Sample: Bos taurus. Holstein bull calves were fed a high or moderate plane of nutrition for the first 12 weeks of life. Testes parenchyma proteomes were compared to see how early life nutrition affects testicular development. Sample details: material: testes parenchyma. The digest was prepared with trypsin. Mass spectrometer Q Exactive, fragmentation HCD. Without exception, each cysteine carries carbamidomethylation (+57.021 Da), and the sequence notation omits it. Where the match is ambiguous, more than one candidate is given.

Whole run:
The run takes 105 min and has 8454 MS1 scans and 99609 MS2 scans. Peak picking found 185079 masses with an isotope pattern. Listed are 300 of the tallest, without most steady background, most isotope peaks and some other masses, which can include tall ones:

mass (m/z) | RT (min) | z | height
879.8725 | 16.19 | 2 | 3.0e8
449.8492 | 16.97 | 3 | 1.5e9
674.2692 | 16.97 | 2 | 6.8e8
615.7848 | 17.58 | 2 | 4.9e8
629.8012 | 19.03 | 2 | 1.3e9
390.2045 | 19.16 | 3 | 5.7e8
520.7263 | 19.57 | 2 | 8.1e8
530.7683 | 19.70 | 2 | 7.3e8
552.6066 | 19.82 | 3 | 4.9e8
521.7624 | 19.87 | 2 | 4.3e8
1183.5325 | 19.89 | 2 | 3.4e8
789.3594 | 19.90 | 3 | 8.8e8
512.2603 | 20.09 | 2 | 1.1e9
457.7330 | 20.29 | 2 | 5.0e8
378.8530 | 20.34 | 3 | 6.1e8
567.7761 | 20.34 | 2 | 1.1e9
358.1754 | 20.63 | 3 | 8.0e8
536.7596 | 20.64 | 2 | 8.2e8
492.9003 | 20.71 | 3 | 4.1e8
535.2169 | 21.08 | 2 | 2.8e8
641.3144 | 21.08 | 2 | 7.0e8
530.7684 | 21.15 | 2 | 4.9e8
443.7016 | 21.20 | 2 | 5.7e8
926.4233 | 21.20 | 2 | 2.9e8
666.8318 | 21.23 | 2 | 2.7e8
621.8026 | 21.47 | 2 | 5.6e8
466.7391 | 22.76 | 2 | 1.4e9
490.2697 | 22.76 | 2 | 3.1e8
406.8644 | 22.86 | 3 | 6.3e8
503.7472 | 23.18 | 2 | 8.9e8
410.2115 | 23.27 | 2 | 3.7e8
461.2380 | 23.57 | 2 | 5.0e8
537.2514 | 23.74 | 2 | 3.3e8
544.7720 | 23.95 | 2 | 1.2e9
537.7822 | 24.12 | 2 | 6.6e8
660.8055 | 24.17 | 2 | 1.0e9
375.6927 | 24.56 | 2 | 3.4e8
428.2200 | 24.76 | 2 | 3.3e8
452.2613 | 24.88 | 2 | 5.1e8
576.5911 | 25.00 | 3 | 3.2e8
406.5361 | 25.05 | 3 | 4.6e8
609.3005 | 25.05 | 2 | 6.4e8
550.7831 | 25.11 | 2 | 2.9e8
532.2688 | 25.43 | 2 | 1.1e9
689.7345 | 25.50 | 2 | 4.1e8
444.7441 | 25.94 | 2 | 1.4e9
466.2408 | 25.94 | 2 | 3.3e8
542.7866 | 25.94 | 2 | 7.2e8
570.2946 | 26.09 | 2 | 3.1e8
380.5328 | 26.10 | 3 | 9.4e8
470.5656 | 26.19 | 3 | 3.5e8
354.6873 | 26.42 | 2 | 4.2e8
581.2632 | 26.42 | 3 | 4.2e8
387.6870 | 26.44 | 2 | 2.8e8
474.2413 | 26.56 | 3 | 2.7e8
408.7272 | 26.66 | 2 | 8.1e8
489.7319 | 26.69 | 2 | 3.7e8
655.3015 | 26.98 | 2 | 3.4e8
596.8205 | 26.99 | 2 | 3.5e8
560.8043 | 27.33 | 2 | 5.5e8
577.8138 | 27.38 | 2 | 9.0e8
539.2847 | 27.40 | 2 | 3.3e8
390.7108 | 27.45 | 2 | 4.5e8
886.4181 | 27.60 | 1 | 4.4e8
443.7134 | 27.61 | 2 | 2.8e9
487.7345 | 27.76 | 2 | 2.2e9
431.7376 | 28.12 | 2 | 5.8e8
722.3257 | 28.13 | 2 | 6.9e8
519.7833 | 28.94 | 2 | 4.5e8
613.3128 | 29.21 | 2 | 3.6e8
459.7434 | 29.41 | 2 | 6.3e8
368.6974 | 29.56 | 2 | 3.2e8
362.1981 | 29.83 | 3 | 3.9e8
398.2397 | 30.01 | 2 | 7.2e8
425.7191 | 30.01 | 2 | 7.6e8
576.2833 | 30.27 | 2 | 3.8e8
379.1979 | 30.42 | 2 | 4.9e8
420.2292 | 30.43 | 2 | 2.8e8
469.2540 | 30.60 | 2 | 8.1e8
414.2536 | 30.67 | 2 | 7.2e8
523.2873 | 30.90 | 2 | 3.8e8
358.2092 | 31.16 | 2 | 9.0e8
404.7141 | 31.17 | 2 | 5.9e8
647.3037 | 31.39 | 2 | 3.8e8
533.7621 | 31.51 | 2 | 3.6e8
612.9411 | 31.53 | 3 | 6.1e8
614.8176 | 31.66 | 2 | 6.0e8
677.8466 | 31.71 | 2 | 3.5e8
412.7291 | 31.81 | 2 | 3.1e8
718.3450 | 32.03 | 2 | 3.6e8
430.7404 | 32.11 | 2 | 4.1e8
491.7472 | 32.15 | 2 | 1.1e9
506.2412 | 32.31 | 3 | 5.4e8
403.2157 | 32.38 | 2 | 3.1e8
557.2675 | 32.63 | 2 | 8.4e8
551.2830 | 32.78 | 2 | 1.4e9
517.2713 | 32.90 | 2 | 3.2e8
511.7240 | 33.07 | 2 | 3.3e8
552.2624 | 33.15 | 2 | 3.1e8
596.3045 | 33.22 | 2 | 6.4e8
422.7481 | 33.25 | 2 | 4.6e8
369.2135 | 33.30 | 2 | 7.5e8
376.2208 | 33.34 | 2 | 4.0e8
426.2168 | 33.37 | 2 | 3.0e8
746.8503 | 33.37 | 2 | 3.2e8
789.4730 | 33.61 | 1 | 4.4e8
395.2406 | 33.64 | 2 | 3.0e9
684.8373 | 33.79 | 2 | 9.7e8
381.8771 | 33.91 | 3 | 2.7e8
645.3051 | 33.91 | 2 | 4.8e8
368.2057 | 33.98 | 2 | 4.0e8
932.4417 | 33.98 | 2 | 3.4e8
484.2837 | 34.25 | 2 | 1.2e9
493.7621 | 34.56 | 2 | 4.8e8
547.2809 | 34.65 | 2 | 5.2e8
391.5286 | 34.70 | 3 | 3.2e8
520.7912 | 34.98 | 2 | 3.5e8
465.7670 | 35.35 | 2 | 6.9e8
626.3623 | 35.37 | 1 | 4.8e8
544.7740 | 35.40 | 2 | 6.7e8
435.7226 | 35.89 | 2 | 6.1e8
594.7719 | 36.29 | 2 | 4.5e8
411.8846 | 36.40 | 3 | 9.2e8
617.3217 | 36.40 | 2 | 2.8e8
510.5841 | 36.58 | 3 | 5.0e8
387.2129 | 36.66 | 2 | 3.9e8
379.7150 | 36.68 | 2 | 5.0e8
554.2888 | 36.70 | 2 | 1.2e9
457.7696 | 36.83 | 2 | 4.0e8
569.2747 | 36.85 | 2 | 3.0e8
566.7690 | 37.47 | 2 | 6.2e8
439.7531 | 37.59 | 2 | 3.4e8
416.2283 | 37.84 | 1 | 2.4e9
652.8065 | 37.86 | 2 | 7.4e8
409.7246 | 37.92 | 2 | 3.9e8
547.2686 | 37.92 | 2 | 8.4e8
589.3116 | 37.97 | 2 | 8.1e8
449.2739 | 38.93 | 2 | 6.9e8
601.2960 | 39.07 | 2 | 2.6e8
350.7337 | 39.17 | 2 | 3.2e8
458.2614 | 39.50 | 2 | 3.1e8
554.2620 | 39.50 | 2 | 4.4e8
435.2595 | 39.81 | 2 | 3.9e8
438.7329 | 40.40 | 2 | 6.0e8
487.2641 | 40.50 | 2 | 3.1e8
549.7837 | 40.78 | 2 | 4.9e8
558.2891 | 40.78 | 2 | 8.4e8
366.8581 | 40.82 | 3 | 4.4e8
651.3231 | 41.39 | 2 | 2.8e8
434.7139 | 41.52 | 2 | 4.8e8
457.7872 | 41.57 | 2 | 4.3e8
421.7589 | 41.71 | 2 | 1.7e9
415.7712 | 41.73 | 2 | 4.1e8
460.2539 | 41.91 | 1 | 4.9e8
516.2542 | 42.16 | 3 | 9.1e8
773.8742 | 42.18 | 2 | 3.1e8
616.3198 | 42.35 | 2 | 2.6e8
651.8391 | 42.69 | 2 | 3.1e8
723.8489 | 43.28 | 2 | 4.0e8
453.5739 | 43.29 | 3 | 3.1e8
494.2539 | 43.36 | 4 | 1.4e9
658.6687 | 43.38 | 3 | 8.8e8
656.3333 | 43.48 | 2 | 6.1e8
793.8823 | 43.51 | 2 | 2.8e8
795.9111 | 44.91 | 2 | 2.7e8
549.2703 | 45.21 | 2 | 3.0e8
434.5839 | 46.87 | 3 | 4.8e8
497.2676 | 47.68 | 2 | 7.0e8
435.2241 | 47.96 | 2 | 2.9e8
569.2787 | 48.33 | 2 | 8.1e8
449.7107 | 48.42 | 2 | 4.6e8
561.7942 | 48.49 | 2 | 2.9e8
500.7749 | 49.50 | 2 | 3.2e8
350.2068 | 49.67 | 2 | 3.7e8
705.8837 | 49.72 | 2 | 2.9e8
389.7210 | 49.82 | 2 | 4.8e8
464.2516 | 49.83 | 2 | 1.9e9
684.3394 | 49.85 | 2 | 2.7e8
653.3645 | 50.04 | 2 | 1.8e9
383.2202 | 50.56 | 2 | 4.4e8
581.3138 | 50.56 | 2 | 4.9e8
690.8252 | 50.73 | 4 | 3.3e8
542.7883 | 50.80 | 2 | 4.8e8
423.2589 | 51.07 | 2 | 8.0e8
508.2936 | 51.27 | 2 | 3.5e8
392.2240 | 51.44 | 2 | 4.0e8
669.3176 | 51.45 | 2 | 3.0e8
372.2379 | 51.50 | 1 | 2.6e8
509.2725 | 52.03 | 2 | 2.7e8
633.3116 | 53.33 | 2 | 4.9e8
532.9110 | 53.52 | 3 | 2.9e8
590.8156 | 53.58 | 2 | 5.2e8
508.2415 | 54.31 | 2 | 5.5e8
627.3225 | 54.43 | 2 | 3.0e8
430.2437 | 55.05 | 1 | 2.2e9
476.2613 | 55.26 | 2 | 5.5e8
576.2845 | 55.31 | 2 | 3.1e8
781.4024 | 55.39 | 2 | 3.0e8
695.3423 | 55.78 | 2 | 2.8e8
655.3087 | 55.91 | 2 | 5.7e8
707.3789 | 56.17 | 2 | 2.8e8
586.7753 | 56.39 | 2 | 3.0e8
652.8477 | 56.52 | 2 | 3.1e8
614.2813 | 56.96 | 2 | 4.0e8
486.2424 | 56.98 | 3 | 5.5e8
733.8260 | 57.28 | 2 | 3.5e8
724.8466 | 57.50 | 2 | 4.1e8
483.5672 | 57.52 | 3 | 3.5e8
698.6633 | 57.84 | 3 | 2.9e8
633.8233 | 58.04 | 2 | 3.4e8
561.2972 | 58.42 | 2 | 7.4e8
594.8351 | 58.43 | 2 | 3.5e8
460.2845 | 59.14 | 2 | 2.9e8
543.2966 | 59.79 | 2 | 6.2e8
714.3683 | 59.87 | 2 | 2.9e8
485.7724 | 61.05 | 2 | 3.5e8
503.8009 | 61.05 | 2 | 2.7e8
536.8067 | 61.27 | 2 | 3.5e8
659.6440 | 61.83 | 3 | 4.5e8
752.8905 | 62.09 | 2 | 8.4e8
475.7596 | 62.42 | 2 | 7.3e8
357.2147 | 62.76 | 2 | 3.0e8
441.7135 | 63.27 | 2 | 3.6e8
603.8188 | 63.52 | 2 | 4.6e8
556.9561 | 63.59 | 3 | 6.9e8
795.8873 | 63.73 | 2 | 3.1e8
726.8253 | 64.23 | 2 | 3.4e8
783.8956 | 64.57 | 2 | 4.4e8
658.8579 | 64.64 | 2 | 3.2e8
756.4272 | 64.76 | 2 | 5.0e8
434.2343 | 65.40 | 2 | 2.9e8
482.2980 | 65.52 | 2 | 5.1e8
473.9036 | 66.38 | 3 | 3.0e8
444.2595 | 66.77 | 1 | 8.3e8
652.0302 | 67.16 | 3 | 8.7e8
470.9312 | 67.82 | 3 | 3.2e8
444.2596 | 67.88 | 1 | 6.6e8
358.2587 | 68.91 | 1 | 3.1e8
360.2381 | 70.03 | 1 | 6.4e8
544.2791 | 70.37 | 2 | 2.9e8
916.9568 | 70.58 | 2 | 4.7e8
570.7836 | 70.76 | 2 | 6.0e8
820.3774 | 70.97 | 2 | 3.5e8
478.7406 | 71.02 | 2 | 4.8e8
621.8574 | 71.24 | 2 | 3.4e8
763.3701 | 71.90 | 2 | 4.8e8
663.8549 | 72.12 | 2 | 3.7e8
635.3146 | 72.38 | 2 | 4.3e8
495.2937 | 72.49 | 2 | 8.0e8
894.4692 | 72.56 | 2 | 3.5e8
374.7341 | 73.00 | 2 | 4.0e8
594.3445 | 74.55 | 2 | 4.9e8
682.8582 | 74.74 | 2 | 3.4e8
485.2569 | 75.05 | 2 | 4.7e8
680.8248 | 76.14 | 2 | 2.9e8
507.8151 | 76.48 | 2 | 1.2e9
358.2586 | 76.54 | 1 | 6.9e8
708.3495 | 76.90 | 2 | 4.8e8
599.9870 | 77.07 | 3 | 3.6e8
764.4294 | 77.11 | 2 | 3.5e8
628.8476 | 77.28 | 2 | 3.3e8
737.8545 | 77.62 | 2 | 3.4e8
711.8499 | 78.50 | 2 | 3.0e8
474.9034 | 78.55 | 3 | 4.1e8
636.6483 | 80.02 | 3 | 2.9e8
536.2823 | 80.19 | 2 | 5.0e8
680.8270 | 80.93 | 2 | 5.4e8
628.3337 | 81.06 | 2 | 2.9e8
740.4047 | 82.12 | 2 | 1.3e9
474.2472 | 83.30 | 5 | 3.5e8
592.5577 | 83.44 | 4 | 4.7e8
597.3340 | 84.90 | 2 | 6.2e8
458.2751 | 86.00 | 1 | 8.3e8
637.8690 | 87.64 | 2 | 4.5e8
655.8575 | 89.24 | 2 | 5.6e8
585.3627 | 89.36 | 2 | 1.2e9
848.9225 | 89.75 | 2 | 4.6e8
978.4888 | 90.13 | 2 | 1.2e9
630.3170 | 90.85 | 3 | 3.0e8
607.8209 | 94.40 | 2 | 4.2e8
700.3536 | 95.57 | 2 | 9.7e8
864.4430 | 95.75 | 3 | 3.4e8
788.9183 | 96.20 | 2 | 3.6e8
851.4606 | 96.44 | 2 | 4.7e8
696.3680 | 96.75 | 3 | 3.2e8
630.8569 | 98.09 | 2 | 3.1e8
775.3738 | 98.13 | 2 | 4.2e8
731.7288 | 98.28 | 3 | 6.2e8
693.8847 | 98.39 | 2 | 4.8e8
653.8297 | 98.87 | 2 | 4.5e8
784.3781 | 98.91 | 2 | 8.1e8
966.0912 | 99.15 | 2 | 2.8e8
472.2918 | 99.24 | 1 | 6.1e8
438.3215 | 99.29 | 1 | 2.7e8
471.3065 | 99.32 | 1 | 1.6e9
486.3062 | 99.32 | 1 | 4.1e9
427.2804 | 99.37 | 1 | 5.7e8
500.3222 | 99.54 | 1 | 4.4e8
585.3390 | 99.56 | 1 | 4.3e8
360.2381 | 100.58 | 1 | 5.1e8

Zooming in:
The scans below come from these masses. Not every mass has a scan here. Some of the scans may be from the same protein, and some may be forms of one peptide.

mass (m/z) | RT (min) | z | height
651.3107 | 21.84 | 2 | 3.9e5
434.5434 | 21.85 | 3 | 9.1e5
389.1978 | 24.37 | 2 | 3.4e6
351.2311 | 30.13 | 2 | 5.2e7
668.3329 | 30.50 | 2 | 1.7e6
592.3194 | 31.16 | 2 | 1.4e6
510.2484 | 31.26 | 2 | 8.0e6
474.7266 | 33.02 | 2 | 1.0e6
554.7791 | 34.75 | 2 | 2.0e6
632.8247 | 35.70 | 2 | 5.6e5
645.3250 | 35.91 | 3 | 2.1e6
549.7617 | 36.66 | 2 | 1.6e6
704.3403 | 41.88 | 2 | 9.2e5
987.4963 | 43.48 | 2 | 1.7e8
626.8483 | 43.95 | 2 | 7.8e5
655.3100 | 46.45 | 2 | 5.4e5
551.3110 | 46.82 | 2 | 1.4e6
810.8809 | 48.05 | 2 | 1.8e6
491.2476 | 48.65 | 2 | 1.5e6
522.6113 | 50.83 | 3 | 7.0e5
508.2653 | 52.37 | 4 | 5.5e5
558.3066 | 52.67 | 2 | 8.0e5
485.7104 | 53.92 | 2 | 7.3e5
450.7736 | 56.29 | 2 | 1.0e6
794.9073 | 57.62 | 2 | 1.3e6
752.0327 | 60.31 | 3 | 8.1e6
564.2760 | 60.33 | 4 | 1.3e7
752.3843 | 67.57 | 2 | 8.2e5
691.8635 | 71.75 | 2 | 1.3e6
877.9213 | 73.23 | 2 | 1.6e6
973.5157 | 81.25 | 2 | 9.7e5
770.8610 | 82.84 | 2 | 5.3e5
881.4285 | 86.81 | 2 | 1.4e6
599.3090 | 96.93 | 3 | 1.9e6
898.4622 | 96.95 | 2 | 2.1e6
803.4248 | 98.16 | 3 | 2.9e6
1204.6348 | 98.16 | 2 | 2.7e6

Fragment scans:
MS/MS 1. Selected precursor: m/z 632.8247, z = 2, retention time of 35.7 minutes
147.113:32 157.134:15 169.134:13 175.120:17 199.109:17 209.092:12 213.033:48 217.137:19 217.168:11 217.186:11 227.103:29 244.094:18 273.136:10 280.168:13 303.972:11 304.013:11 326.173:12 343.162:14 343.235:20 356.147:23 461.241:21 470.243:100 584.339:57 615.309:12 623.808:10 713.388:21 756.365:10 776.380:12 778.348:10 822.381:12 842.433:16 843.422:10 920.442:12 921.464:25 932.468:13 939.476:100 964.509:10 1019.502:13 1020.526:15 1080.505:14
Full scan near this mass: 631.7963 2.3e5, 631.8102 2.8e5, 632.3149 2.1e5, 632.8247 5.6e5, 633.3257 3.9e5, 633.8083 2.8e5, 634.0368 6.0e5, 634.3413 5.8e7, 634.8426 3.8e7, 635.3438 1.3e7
Ranking:
* EPVPEEPGSPVK (confidence 0.99)
Protein: Adducin 2 (ADD2, F1MXA4)
What each peak is: 939.476: y9+, 470.243: y9++, 584.339: y6+, 147.113: y1+, 227.103: b2+, 921.464: y9-H2O+, 356.147: internal-PEE, 461.241: y9-H2O++, 713.388: y7+, 343.235: y3+, 199.109: a2+, 842.433: y8+, 1020.526: y10-H2O+, 209.092: b2-H2O+, 326.173: b3+

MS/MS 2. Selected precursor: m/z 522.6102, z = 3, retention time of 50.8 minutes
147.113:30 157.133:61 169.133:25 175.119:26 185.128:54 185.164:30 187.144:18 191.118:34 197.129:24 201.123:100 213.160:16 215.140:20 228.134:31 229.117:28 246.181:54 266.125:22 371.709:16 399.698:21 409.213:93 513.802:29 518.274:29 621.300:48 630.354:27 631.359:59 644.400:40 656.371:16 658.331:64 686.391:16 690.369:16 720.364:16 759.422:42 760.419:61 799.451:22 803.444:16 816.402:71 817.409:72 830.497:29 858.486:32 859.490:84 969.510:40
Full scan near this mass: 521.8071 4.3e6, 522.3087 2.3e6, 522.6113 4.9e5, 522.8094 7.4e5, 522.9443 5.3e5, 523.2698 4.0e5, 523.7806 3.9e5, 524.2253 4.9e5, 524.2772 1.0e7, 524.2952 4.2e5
Ranking:
* FAGAHLGPEGQNLVR (confidence 0.60)
Protein: tRNA-dihydrouridine(47) synthase [NAD(P)(+)] (DUS3L, A0AAA9SYG1), if the peptide is right
What each peak is: 969.510: y9+, 191.118: a2+, 175.119: y1+, 686.391: y6+

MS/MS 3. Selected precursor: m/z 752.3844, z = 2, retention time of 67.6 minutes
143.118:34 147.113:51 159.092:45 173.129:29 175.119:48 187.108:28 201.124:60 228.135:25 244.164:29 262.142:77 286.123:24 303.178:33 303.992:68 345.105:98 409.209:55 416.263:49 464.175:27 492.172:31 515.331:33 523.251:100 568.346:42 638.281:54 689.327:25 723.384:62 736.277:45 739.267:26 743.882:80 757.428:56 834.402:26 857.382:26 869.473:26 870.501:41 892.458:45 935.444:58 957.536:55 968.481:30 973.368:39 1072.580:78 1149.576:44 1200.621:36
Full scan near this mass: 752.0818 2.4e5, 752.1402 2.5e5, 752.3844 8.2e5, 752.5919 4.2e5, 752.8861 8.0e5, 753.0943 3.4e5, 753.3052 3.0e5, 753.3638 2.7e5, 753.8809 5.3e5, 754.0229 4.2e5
Ranking:
* ATMQDSLNQVLQR (confidence 0.99)
Protein: Biogenesis of lysosome-related organelles complex 1 subunit 5 (BLOC1S5, A0ABI0NYS5)
What each peak is: 743.882: p-NH3++, 1072.580: y9+, 757.428: y6+, 957.536: y8+, 416.263: y3+, 175.119: y1+, 870.501: y7+, 1200.621: y10+, 515.331: y4+, 303.178: y2+, 286.123: b3-H2O+

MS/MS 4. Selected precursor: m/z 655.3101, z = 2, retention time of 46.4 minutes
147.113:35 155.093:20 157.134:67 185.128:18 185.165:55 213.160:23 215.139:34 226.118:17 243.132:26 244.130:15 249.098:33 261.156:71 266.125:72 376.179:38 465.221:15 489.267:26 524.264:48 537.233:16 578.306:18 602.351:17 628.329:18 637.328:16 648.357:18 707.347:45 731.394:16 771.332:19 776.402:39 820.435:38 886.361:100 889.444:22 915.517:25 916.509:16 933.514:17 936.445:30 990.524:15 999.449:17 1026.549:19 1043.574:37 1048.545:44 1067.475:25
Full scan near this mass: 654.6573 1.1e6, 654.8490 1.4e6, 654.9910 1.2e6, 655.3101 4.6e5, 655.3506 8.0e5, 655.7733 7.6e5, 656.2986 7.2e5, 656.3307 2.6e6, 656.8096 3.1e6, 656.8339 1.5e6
Ranking:
* ELMCQIETSAK (confidence 0.99)
Protein: GRIP and coiled-coil domain containing 2 (GCC2, E1BB16)
What each peak is: 776.402: y7+, 147.113: y1+, 215.139: a2+, 936.445: y8+, 243.132: b2+, 1067.475: y9+, 648.357: y6+
Probable second peptide in the scan: HQQALEILDNK/2 at m/z 654.85, with 261.156: y2+, 266.125: b2+, 376.179: y3+, 465.221: b4+, 489.267: y4+, 578.306: b5+, 602.351: y5+, 707.347: b6+, 731.394: y6+, 915.517: y8+, 933.514: b8+, 1043.574: y9+, 1048.545: b9+

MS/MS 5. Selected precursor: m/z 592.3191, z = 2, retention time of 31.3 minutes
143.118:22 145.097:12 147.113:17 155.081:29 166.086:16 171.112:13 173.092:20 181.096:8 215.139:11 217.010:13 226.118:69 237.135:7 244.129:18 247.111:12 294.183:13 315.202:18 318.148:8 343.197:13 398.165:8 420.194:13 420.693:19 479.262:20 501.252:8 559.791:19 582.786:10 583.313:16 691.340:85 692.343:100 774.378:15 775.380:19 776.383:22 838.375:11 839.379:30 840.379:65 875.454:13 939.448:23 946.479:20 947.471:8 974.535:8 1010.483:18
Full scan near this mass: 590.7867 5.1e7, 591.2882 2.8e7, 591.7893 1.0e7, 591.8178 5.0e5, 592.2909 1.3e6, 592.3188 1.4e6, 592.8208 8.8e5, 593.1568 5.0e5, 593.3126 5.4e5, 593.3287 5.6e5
Ranking: no peptide assigned
Seems to contain ions of: ATAVM[Oxidation]PDGQFK/2 at m/z 590.79, with 147.113: y1+, 173.092: b2+, 244.129: b3+, 294.183: y2+, 343.197: b4+, 479.262: y4+, 691.340: y6+, 838.375: y7+

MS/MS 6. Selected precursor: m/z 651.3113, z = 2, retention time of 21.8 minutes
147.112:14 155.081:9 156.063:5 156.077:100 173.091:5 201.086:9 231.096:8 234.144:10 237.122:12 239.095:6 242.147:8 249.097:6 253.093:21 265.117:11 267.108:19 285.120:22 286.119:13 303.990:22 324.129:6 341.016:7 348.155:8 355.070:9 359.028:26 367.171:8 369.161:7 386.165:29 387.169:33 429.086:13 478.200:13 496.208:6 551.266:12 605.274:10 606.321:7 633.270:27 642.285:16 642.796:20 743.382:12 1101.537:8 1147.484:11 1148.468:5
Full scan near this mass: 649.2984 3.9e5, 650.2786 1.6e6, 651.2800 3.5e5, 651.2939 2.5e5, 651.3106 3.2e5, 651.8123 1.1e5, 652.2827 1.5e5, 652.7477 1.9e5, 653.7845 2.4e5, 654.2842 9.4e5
Ranking:
* AETEQHCVSLK (confidence 0.98)
Protein: GRIP and coiled-coil domain containing 2 (GCC2, E1BB16)
What each peak is: 642.796: p-NH3++, 147.112: y1+, 478.200: b8++, 743.382: y6+, 551.266: y9++, 201.086: b2+, 1101.537: y9+, 606.321: y5+, 173.091: a2+

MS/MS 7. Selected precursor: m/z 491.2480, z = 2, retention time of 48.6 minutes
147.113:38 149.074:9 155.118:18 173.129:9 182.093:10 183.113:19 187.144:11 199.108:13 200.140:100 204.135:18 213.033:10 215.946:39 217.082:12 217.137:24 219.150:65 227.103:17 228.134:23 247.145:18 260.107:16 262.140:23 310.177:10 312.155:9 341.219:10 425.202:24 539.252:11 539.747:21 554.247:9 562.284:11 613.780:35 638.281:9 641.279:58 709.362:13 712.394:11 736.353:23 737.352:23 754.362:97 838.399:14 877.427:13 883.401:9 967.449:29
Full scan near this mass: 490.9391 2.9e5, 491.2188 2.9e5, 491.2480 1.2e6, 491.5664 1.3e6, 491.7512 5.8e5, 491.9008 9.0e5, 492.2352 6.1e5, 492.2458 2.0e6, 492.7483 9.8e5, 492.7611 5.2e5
Ranking:
* NLLSEYDK (confidence 0.99)
Protein: GRIP and coiled-coil domain containing 2 (GCC2, E1BB16)
What each peak is: 200.140: a2+, 754.362: y6+, 641.279: y5+, 147.113: y1+, 425.202: y3+, 736.353: y6-H2O+, 262.140: y2+, 228.134: b2+, 217.082: internal-SE, 341.219: b3+, 554.247: y4+

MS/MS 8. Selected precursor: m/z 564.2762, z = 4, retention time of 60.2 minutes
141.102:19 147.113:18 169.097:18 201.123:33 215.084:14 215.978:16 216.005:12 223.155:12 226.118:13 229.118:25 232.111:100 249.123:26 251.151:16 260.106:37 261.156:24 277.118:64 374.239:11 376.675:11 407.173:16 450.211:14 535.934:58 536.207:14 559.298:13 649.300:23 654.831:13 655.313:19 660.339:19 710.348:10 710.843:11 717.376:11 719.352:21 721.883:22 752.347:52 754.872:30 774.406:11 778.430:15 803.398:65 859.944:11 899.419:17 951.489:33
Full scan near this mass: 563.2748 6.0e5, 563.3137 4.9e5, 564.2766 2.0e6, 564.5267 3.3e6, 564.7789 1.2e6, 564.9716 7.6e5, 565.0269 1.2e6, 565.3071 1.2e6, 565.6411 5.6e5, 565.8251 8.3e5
Ranking:
* CVFELPAENDKPHDVEINK (confidence 0.99)
Protein: Vesicle-associated membrane protein-associated protein B (VAPB, A2VDZ9)
What each peak is: 232.111: a2+, 803.398: y14++, 277.118: internal-FE, 535.934: y14+++, 260.106: b2+, 951.489: y8+, 201.123: internal-VE-CO, 754.872: y13++, 249.123: internal-FE-CO, 229.118: internal-VE, 261.156: y2+, 649.300: b5+, 719.352: y12++, 141.102: internal-PA-CO, 147.113: y1+, 169.097: internal-PA, 407.173: b3+, 654.831: y11++, 717.376: y6+, 374.239: y3+, 859.944: y15++, 710.843: y12-NH3++, 710.348: y12-H2O++

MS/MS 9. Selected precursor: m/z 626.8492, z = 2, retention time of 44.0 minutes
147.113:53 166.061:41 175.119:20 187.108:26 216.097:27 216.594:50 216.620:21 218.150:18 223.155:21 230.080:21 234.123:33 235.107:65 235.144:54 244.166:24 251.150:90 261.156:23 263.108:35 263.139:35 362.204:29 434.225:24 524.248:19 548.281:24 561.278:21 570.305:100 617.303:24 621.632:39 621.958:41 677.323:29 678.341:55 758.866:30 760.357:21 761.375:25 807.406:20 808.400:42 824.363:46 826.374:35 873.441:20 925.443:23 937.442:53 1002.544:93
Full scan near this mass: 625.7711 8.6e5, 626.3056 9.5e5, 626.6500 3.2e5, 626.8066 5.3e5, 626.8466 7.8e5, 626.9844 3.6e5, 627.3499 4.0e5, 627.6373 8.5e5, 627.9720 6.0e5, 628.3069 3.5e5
Ranking:
* IHNDLLIASEK (confidence 0.90)
Protein: Biogenesis of lysosome-related organelles complex 1 subunit 5 (BLOC1S5, A0ABI0NYS5)
What each peak is: 570.305: y10++, 1002.544: y9+, 251.150: b2+, 147.113: y1+, 434.225: y4+, 223.155: a2+
Probable second peptide in the scan: VSQLM[Oxidation]EWTNK/2 at m/z 626.31, with 187.108: b2+, 261.156: y2+, 362.204: y3+, 548.281: y4+, 677.323: y5+, 824.363: y6+, 937.442: y7+

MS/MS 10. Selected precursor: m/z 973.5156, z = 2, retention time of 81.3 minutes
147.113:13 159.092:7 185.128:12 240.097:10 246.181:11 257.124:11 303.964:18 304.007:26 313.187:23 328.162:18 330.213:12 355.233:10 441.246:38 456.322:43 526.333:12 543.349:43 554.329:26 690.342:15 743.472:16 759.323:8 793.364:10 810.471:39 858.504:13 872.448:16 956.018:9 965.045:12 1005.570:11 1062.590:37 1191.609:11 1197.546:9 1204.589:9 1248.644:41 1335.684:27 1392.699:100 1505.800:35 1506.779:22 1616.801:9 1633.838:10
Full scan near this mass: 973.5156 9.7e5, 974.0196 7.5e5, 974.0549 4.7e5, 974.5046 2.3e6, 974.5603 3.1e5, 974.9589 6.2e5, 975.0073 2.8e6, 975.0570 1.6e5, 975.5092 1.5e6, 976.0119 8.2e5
Ranking:
* IAQQLGSGEGFDSISPLVK (confidence 0.99)
Protein: Ligand dependent nuclear receptor interacting factor 1 (LRIF1, A0AAA9SVD5)
What each peak is: 1392.699: y14+, 543.349: y5+, 456.322: y4+, 1248.644: y12+, 441.246: b4+, 1062.590: y10+, 1505.800: y15+, 1335.684: y13+, 554.329: b5+, 313.187: b3+, 328.162: internal-AQQ, 872.448: y17-H2O++, 743.472: y7+, 858.504: y8+, 147.113: y1+, 185.128: b2+, 526.333: y5-NH3+, 1191.609: y11+, 246.181: y2+, 1005.570: y9+, 257.124: internal-QQ, 1633.838: y16+, 1616.801: y16-NH3+

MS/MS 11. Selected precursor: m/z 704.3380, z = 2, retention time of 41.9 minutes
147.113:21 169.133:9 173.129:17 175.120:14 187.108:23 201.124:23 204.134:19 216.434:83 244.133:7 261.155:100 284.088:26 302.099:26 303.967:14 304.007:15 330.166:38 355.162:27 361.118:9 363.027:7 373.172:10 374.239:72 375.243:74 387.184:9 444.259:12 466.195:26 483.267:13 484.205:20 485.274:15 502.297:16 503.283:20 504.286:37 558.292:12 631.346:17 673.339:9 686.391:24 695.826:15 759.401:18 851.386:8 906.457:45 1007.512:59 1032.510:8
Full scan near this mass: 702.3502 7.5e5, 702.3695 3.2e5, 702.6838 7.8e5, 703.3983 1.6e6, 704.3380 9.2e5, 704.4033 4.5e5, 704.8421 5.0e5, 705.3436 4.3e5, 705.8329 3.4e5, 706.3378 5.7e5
Ranking:
* EGDVTFQEQINK (confidence 0.90)
Protein: GRIP and coiled-coil domain containing 2 (GCC2, E1BB16)
What each peak is: 261.155: y2+, 374.239: y3+, 1007.512: y8+, 906.457: y7+, 302.099: b3+, 284.088: b3-H2O+, 201.124: internal-VT, 147.113: y1+, 484.205: b5-H2O+, 759.401: y6+, 631.346: y5+, 173.129: internal-VT-CO, 502.297: y4+, 695.826: p-NH3++, 485.274: y4-NH3+, 373.172: internal-GDVT, 244.133: y2-NH3+

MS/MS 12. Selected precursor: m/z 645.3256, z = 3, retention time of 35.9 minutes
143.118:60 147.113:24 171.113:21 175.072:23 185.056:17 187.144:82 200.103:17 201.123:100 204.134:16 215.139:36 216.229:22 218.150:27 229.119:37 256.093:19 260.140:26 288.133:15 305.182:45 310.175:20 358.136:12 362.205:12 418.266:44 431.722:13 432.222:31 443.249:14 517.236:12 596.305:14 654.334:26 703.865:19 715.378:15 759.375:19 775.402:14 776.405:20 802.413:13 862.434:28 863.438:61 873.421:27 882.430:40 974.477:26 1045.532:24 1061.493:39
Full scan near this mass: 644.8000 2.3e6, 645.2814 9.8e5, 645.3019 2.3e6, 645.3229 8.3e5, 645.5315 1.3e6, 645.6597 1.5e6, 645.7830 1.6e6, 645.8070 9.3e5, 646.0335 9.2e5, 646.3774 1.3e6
Ranking:
* AVDNQVYVATASPARDEK (confidence 0.90)
Protein: Omega-amidase NIT2 (NIT2, Q2T9R6)
What each peak is: 143.118: a2+, 882.430: y16++, 873.421: y16-H2O++, 654.334: y12++, 974.477: y9+, 147.113: y1+, 1045.532: y10+, 171.113: b2+, 759.375: y14-NH3++, 703.865: y13++, 715.378: y6+, 802.413: y7+, 358.136: internal-DNQ, 362.205: internal-VYV

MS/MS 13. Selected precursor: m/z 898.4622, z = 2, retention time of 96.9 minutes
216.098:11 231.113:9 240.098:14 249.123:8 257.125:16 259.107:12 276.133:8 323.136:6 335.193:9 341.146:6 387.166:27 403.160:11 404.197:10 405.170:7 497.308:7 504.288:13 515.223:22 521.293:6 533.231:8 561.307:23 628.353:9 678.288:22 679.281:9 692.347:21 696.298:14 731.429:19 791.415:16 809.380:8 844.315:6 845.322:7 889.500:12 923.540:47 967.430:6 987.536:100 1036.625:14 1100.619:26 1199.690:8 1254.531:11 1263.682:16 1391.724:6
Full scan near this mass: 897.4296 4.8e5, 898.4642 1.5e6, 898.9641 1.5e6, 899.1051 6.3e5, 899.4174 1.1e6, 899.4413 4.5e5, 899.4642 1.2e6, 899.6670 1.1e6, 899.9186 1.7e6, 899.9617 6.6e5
Ranking:
* EFQQYLPVVMGPLM[Oxidation]K (confidence 0.99)
Protein: Importin 5 (IPO5, A0ABI0P597)
What each peak is: 987.536: y9+, 923.540: y9-CH4SO+, 387.166: b3-H2O+, 1100.619: y10+, 561.307: y5+, 515.223: b4-H2O+, 678.288: b5-H2O+, 692.347: y6+, 257.125: internal-QQ, 1263.682: y11+, 791.415: y7+, 696.298: b5+, 1036.625: y10-CH4SO+, 504.288: y4+, 259.107: b2-H2O+, 809.380: b6+, 276.133: internal-FQ, 1199.690: y11-CH4SO+, 533.231: b4+, 249.123: a2+, 497.308: y5-CH4SO+, 1391.724: y12+

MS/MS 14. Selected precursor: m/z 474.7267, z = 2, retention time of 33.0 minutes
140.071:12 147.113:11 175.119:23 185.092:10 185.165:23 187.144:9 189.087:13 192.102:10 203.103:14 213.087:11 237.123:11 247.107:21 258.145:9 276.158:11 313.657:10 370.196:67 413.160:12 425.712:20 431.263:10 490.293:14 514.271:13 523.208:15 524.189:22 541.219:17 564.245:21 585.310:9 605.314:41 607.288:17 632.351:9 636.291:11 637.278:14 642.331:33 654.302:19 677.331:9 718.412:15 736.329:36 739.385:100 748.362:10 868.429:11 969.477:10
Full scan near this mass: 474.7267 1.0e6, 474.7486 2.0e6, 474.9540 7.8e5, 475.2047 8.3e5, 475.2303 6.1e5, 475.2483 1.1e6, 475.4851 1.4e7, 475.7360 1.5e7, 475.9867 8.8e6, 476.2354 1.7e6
Ranking:
* EAALEEMR (confidence 0.90)
Protein: Ligand dependent nuclear receptor interacting factor 1 (LRIF1, A0AAA9SVD5)
What each peak is: 175.119: y1+, 564.245: y4+, 748.362: y6+, 677.331: y5+
Probable second peptide in the scan: QHM[Oxidation]QLLYTEPGATHTR/4 at m/z 475.48, with 413.160: b3+, 514.271: y4+, 541.219: b4+, 585.310: y5+, 642.331: y6+, 654.302: b5+, 739.385: y7+, 868.429: y8+, 969.477: y9+

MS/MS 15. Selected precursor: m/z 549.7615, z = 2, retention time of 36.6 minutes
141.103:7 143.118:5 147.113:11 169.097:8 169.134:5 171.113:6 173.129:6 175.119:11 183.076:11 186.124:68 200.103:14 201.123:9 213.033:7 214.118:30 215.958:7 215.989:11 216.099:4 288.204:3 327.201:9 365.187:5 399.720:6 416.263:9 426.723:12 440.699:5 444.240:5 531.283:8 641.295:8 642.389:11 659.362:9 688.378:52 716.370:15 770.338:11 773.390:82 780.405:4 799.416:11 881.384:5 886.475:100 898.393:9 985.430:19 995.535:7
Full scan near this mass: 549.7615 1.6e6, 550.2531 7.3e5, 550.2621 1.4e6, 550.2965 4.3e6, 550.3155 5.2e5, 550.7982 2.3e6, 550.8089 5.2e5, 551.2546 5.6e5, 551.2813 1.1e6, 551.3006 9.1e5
Ranking:
* ISQEFESMK (confidence 0.90)
Protein: GRIP and coiled-coil domain containing 2 (GCC2, E1BB16)
What each peak is: 985.430: y8+, 770.338: y6+, 147.113: y1+, 898.393: y7+, 201.123: b2+, 641.295: y5+, 173.129: a2+, 440.699: y7-H2O++, 365.187: y3+
Probable second peptide in the scan: NVLGGQDQLR/2 at m/z 550.30, with 175.119: y1+, 214.118: b2+, 288.204: y2+, 327.201: b3+, 416.263: y3+, 716.370: y6+, 773.390: y7+, 886.475: y8+

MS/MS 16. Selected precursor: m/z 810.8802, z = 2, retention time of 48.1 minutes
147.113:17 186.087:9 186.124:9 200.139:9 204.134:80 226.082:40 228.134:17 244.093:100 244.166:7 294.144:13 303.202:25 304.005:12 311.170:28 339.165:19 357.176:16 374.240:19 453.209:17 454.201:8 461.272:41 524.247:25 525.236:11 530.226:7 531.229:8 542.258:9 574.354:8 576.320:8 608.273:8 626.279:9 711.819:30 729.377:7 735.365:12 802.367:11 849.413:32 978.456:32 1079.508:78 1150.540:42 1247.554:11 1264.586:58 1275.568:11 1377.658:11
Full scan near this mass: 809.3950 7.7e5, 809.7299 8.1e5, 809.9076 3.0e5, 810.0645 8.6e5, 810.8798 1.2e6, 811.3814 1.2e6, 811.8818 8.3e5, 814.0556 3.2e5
Ranking:
* ENINATEN[Deamidated]CISAVGK (confidence 0.98)
Protein: Importin 5 (IPO5, A0ABI0P597)
What each peak is: 244.093: b2+, 204.134: y2+, 1079.508: y10+, 1264.586: y12+, 1150.540: y11+, 461.272: y5+, 226.082: b2-H2O+, 978.456: y9+, 849.413: y8+, 524.247: b5-H2O+, 303.202: y3+, 339.165: b3-H2O+, 374.240: y4+, 228.134: internal-NI, 453.209: b4-H2O+, 147.113: y1+, 357.176: b3+, 1377.658: y13+, 1247.554: y12-NH3+, 802.367: p-NH3++, 542.258: b5+, 186.124: y2-H2O+, 200.139: internal-NI-CO, 186.087: internal-NA, 626.279: b6-NH3+, 574.354: y6+

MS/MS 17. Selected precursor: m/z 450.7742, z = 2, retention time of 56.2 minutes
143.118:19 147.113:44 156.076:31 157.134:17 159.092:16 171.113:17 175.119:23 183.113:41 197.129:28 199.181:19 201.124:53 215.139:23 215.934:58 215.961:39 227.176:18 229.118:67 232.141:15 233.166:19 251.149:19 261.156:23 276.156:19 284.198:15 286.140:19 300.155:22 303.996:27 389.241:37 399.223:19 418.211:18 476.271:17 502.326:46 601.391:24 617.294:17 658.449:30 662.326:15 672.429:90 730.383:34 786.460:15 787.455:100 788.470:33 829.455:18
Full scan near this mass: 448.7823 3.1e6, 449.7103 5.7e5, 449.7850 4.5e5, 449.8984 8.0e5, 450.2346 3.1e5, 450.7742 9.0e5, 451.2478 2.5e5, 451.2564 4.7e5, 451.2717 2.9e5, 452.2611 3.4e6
Ranking:
* LDAVLLEK (confidence 0.99)
Protein: GRIP and coiled-coil domain containing 2 (GCC2, E1BB16)
What each peak is: 787.455: y7+, 672.429: y6+, 229.118: b2+, 201.124: a2+, 502.326: y4+, 147.113: y1+, 389.241: y3+, 601.391: y5+, 300.155: b3+, 399.223: b4+, 143.118: internal-AV-CO, 199.181: internal-LL-CO, 286.140: internal-DAV, 276.156: y2+, 227.176: internal-LL, 171.113: internal-AV, 284.198: internal-AVL

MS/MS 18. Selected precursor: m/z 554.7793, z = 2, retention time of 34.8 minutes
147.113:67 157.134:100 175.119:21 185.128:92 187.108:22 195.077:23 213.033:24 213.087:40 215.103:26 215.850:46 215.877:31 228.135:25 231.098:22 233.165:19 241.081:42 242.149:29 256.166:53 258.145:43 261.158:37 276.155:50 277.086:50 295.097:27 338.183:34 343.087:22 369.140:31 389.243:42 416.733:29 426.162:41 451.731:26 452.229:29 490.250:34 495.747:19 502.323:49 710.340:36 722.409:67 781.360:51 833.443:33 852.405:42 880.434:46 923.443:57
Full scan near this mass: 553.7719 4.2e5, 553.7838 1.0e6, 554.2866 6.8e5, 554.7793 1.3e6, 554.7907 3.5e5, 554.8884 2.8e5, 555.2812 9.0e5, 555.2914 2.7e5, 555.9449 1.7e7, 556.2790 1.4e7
Ranking:
* EEQGYIIEK (confidence 0.99)
Protein: GRIP and coiled-coil domain containing 2 (GCC2, E1BB16)
What each peak is: 722.409: y6+, 147.113: y1+, 276.155: y2+, 502.323: y4+, 258.145: y2-H2O+, 389.243: y3+, 241.081: b2-H2O+, 426.162: b4-H2O+, 833.443: y7-NH3+, 369.140: b3-H2O+, 416.733: y7-H2O++, 231.098: a2+

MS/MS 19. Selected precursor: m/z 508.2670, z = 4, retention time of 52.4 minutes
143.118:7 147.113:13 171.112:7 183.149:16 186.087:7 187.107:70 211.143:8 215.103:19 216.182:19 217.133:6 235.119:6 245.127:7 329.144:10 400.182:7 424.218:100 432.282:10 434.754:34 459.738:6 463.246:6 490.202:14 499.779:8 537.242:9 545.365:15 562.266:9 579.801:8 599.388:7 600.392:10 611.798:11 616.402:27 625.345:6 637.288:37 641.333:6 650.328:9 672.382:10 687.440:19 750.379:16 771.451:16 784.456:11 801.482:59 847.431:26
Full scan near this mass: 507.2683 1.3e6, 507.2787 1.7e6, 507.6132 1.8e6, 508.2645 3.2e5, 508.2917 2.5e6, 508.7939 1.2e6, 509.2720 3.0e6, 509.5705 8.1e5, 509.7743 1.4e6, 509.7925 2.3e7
Ranking:
* AEHAQIVDQLTAQHEALR (confidence 0.90)
Protein: GRIP and coiled-coil domain containing 2 (GCC2, E1BB16)
What each peak is: 537.242: b5+, 650.328: b6+, 641.333: y11++, 625.345: y5+, 463.246: y8++

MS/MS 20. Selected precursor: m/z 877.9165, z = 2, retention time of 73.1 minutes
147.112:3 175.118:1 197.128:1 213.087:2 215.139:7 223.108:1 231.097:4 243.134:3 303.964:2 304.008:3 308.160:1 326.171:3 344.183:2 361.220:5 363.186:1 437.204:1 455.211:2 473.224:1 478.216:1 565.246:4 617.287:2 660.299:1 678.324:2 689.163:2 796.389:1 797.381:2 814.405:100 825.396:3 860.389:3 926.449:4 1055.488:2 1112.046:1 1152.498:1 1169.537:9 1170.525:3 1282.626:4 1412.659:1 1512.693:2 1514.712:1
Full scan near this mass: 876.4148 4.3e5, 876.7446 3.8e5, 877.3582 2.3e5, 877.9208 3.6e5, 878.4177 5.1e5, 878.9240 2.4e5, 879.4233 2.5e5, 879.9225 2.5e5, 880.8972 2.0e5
Ranking:
* EITELNETFLSDSEK (confidence 0.99)
Protein: GRIP and coiled-coil domain containing 2 (GCC2, E1BB16)
What each peak is: 1169.537: y10+, 215.139: a2+, 926.449: y8+, 565.246: y5+, 1282.626: y11+, 326.171: b3-H2O+, 147.112: y1+, 825.396: y7+, 243.134: b2+, 455.211: b4-H2O+, 1055.488: y9+, 678.324: y6+, 1512.693: y13+, 344.183: b3+, 363.186: y3+, 473.224: b4+, 1152.498: y10-NH3+, 478.216: y4+

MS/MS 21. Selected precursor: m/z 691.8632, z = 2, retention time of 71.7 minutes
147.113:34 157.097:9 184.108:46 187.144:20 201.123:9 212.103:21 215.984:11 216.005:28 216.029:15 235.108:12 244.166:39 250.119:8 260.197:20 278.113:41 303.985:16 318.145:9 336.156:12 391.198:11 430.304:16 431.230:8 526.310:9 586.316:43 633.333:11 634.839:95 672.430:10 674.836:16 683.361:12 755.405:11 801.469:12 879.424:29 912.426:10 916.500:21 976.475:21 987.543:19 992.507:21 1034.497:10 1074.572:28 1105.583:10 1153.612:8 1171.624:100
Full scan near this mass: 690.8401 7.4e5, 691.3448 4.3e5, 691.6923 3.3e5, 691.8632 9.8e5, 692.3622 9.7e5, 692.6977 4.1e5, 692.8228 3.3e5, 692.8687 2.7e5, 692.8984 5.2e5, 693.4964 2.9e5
Ranking:
* NPPSADELEGIIK (confidence 0.99)
Protein: Conserved oligomeric Golgi complex subunit 5 (COG5, A0AAA9TFK3)
What each peak is: 1171.624: y11+, 634.839: y12++, 184.108: a2+, 586.316: y11++, 147.113: y1+, 1074.572: y10+, 916.500: y8+, 212.103: b2+, 260.197: y2+, 987.543: y9+, 430.304: y4+, 801.469: y7+, 672.430: y6+, 1153.612: y11-H2O+

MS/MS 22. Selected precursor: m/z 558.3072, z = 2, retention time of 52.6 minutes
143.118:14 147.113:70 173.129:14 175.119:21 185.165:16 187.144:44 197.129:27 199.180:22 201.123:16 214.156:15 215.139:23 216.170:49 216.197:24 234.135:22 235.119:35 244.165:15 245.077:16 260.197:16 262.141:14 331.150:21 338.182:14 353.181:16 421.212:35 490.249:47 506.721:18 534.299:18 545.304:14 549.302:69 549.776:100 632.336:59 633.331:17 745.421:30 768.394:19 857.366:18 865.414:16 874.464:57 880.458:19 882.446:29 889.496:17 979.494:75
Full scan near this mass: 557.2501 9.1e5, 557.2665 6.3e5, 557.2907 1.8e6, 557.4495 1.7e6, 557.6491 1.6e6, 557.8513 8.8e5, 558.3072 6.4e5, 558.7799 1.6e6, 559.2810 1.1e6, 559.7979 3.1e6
Ranking:
* QLELSEQLR (confidence 0.99)
Protein: GRIP and coiled-coil domain containing 2 (GCC2, E1BB16)
What each peak is: 549.302: p-H2O++, 632.336: y5+, 874.464: y7+, 745.421: y6+, 175.119: y1+, 353.181: b3-H2O+, 214.156: a2+, 545.304: y4+

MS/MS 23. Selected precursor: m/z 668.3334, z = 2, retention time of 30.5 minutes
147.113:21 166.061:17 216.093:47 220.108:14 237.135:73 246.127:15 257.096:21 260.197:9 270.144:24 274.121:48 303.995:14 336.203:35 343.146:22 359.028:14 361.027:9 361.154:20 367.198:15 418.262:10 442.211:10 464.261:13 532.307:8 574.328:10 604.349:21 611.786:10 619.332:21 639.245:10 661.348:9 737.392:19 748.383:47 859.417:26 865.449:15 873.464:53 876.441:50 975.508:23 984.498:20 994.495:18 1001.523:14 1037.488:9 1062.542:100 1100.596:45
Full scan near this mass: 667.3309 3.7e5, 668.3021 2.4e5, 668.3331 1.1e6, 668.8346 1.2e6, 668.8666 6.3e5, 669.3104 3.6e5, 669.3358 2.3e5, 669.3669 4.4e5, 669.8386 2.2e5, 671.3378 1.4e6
Ranking:
* LCSVQSENSALK (confidence 0.99)
Protein: GRIP and coiled-coil domain containing 2 (GCC2, E1BB16)
What each peak is: 1062.542: y10+, 876.441: y8+, 274.121: b2+, 748.383: y7+, 859.417: y8-NH3+, 975.508: y9+, 343.146: b3-H2O+, 147.113: y1+, 361.154: b3+, 246.127: a2+, 442.211: b4-H2O+, 611.786: y11++, 418.262: y4+, 260.197: y2+, 661.348: y6+, 532.307: y5+
Probable second peptide in the scan: VHVQPAVDTSGVK/2 at m/z 668.86, with 237.135: b2+, 336.203: b3+, 464.261: b4+, 873.464: y9+, 1001.523: y10+, 1100.596: y11+

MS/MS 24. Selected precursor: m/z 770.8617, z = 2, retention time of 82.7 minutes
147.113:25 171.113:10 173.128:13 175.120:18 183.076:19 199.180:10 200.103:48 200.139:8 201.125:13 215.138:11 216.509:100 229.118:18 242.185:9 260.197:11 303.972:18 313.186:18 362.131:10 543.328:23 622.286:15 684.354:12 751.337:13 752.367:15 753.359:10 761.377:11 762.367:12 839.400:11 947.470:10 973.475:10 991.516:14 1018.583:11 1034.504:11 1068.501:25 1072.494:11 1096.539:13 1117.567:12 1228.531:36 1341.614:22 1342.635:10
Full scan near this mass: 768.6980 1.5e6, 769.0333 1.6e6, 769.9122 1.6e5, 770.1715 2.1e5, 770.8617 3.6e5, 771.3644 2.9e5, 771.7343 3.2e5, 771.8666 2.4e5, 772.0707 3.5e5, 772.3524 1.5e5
Ranking:
* AQLCGFLEQMESK (confidence 0.99)
Protein: GRIP and coiled-coil domain containing 2 (GCC2, E1BB16)
What each peak is: 200.103: b2+, 1228.531: y10+, 147.113: y1+, 1068.501: y9+, 1341.614: y11+, 183.076: b2-NH3+, 313.186: b3+, 622.286: y5+

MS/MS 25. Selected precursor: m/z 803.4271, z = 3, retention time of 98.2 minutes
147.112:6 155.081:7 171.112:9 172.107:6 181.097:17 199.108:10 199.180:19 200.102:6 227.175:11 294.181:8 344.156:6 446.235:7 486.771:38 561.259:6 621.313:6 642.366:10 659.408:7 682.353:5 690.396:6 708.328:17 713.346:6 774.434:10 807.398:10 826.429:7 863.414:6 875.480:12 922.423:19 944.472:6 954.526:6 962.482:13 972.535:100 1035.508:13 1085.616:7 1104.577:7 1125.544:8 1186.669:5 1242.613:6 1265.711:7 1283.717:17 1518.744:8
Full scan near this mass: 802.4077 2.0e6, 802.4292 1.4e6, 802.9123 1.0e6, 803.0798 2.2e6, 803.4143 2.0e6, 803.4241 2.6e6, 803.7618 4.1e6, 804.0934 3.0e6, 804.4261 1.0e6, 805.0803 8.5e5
Ranking:
* LLSSAFDEVYPTLPTDVQTAIK (confidence 0.99)
Protein: Importin 5 (IPO5, A0ABI0P597)
What each peak is: 972.535: y9+, 486.771: y9++, 199.180: a2+, 181.097: internal-PT-H2O, 1283.717: y12+, 962.482: b9+, 875.480: y8+, 227.175: b2+, 642.366: y12++, 774.434: y7+, 199.108: internal-PT, 171.112: internal-PT-CO, 1125.544: b10+, 659.408: y6+, 1265.711: y12-H2O+, 1085.616: y10+, 944.472: b9-H2O+, 147.112: y1+, 863.414: b8+, 954.526: y9-H2O+, 1186.669: y11+

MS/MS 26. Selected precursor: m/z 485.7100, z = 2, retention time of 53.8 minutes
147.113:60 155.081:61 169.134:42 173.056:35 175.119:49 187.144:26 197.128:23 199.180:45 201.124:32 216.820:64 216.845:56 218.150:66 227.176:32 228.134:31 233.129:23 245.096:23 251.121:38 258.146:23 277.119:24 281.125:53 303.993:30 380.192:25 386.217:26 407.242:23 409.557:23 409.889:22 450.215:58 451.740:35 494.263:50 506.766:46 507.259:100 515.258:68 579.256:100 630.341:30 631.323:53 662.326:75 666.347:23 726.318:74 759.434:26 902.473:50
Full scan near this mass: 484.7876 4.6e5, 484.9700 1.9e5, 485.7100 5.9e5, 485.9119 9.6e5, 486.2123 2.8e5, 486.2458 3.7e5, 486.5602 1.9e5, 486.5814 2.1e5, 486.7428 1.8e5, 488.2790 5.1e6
Ranking:
* [Acetyl]-AMFEQM[Oxidation]R (confidence 0.99)
Protein: Eukaryotic translation initiation factor 3 subunit K (EIF3K, Q3T0V3)
What each peak is: 579.256: y4+, 662.326: y5-CH4SO+, 726.318: y5+, 515.258: y4-CH4SO+, 450.215: y3+, 281.125: y4-H2O++, 175.119: y1+, 386.217: y3-CH4SO+, 245.096: b2+

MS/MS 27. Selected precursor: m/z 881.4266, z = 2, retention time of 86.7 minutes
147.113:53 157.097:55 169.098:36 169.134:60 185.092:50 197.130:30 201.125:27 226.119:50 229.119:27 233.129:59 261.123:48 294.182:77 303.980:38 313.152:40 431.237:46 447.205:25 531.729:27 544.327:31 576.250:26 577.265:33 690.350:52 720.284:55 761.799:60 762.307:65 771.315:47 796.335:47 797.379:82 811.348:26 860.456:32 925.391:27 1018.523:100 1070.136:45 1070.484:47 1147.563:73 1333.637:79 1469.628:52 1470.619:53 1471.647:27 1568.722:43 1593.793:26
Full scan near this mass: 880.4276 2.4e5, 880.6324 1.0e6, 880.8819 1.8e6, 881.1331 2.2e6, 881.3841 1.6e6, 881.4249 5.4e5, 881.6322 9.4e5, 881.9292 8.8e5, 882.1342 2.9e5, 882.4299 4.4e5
Ranking: not identified

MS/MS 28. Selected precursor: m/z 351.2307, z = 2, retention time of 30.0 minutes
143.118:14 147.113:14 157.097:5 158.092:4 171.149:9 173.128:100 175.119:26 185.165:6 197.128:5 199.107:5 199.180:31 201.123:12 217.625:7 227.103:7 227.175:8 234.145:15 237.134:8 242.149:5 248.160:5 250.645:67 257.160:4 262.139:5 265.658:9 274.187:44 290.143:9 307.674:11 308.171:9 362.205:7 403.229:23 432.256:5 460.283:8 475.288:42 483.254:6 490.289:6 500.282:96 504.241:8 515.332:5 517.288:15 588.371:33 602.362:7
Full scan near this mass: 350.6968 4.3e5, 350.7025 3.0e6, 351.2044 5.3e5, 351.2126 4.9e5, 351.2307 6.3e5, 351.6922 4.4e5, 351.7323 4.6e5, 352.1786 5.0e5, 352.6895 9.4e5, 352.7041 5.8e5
Ranking: no confident match

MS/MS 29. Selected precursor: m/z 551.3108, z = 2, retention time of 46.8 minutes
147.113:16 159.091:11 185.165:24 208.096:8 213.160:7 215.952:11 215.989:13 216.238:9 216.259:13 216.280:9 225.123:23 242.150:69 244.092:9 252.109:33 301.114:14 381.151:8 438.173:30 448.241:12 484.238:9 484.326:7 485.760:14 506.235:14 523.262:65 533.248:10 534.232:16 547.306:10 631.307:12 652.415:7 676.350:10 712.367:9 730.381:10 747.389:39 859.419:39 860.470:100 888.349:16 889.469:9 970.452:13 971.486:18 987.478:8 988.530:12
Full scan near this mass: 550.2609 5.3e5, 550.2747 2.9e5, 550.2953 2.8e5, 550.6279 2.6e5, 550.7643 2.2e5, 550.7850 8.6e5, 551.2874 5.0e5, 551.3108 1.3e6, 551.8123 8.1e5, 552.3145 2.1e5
Ranking:
* IQLAEVTAEK (confidence 0.99)
Protein: GRIP and coiled-coil domain containing 2 (GCC2, E1BB16)
What each peak is: 860.470: y8+, 242.150: b2+, 747.389: y7+, 225.123: b2-NH3+, 147.113: y1+, 485.760: y9-H2O++, 448.241: y4+, 988.530: y9+, 547.306: y5+, 676.350: y6+
Probable second peptide in the scan: IQEVFSSYK/2 at m/z 550.78, with 484.238: y4+, 631.307: y5+, 730.381: y6+, 859.419: y7+, 987.478: y8+

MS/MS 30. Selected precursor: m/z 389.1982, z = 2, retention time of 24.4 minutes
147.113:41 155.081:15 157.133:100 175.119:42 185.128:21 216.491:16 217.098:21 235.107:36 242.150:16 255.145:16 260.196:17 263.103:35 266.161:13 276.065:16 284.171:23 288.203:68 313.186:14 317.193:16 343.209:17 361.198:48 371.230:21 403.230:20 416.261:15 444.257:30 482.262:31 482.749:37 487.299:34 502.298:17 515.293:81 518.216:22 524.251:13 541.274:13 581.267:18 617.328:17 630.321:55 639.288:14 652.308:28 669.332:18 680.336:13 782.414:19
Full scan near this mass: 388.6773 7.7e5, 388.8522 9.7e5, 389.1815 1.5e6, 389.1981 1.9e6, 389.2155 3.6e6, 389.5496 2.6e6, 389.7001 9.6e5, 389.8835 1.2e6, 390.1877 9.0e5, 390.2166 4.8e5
Ranking:
* FDATAPR (confidence 0.99)
Protein: Galactosylgalactosylxylosylprotein 3-beta-glucuronosyltransferase (b3gat3, Q863K8)
What each peak is: 515.293: y5+, 630.321: y6+, 175.119: y1+, 235.107: a2+, 263.103: b2+, 444.257: y4+, 343.209: y3+, 255.145: y2-NH3+
Probable second peptide in the scan: SEHQVVAVAAR/3 at m/z 389.55, with 317.193: y3+, 416.261: y4+, 487.299: y5+, 581.267: b5+, 680.336: b6+

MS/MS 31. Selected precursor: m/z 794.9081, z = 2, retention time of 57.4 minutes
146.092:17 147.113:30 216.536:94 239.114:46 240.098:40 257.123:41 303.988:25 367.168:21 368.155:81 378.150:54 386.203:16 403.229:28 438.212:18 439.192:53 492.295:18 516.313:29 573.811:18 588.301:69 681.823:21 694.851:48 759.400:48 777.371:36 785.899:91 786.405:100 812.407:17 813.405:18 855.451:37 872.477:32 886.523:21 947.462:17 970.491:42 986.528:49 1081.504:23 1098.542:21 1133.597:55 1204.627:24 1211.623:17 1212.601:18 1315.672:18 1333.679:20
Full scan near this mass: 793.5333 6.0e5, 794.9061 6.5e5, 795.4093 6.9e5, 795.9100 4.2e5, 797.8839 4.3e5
Ranking:
* QQQAFNINELQQK (confidence 0.99)
Protein: GRIP and coiled-coil domain containing 2 (GCC2, E1BB16)
What each peak is: 786.405: p-H2O++ isotope, 785.899: p-H2O++, 368.155: b3-NH3+, 1133.597: y9+, 439.192: b4-NH3+, 986.528: y8+, 759.400: y6+, 239.114: b2-H2O+, 257.123: b2+, 240.098: b2-NH3+, 855.451: y7-NH3+, 872.477: y7+, 147.113: y1+, 516.313: y4+, 403.229: y3+, 1204.627: y10+, 367.168: b3-H2O+, 438.212: b4-H2O+, 813.405: b7-H2O+ isotope, 1315.672: y11-NH3+, 812.407: b7-H2O+, 386.203: y3-NH3+

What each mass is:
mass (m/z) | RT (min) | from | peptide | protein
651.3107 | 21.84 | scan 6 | AETEQHCVSLK | GCC2
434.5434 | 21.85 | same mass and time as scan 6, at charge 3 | AETEQHCVSLK | GCC2
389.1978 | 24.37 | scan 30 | FDATAPR | b3gat3
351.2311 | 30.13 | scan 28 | unassigned | -
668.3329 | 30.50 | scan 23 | LCSVQSENSALK | GCC2
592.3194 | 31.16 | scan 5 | unassigned | -
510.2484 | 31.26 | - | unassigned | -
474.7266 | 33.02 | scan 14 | EAALEEMR | LRIF1
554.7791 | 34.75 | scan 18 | EEQGYIIEK | GCC2
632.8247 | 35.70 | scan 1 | EPVPEEPGSPVK | ADD2
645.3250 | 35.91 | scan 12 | AVDNQVYVATASPARDEK | NIT2
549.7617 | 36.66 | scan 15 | ISQEFESMK | GCC2
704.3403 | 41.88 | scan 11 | EGDVTFQEQINK | GCC2
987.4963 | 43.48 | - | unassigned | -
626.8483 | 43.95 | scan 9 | IHNDLLIASEK | BLOC1S5
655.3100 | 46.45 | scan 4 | ELMCQIETSAK | GCC2
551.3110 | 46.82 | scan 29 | IQLAEVTAEK | GCC2
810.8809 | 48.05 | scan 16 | ENINATEN[Deamidated]CISAVGK | IPO5
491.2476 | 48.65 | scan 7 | NLLSEYDK | GCC2
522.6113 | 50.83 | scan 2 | FAGAHLGPEGQNLVR (uncertain) | DUS3L, if the peptide is right
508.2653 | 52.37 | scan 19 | AEHAQIVDQLTAQHEALR | GCC2
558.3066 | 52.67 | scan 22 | QLELSEQLR | GCC2
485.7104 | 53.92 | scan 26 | [Acetyl]-AMFEQM[Oxidation]R | EIF3K
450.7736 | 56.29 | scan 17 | LDAVLLEK | GCC2
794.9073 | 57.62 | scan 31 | QQQAFNINELQQK | GCC2
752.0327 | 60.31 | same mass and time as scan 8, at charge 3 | CVFELPAENDKPHDVEINK | VAPB
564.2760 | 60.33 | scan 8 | CVFELPAENDKPHDVEINK | VAPB
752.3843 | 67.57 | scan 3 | ATMQDSLNQVLQR | BLOC1S5
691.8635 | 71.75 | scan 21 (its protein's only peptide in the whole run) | NPPSADELEGIIK | COG5 (rests on one peptide)
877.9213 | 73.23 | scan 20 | EITELNETFLSDSEK | GCC2
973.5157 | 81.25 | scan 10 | IAQQLGSGEGFDSISPLVK | LRIF1
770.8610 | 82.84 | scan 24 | AQLCGFLEQMESK | GCC2
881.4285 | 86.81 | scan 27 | unassigned | -
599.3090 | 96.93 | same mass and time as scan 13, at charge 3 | EFQQYLPVVMGPLM[Oxidation]K | IPO5
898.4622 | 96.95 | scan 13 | EFQQYLPVVMGPLM[Oxidation]K | IPO5
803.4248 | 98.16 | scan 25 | LLSSAFDEVYPTLPTDVQTAIK | IPO5
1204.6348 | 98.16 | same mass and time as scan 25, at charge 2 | LLSSAFDEVYPTLPTDVQTAIK | IPO5

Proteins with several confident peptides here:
- Scans 3 and 9: 2 peptides of Biogenesis of lysosome-related organelles complex 1 subunit 5 (BLOC1S5, A0ABI0NYS5). These scans cover residues 99-111 and 132-142 of its 190 residues.
- Scans 4, 6, 7, 11, 15, 17, 18, 19, 20, 22, 23, 24, 29 and 31: 14 peptides of GRIP and coiled-coil domain containing 2 (GCC2, E1BB16). These scans cover residues 77-95, 162-170, 253-263, 392-400, 433-447, 498-519, 713-724, 755-767, 1021-1028, 1265-1274 and 1411-1440 of its 1684 residues.
- Scans 10 and 14: 2 peptides of Ligand dependent nuclear receptor interacting factor 1 (LRIF1, A0AAA9SVD5). These scans cover residues 592-610 and 767-774 of its 780 residues.
- Scans 13, 16 and 25: 3 peptides of Importin 5 (IPO5, A0ABI0P597). These scans cover residues 69-90, 618-632 and 964-978 of its 1097 residues.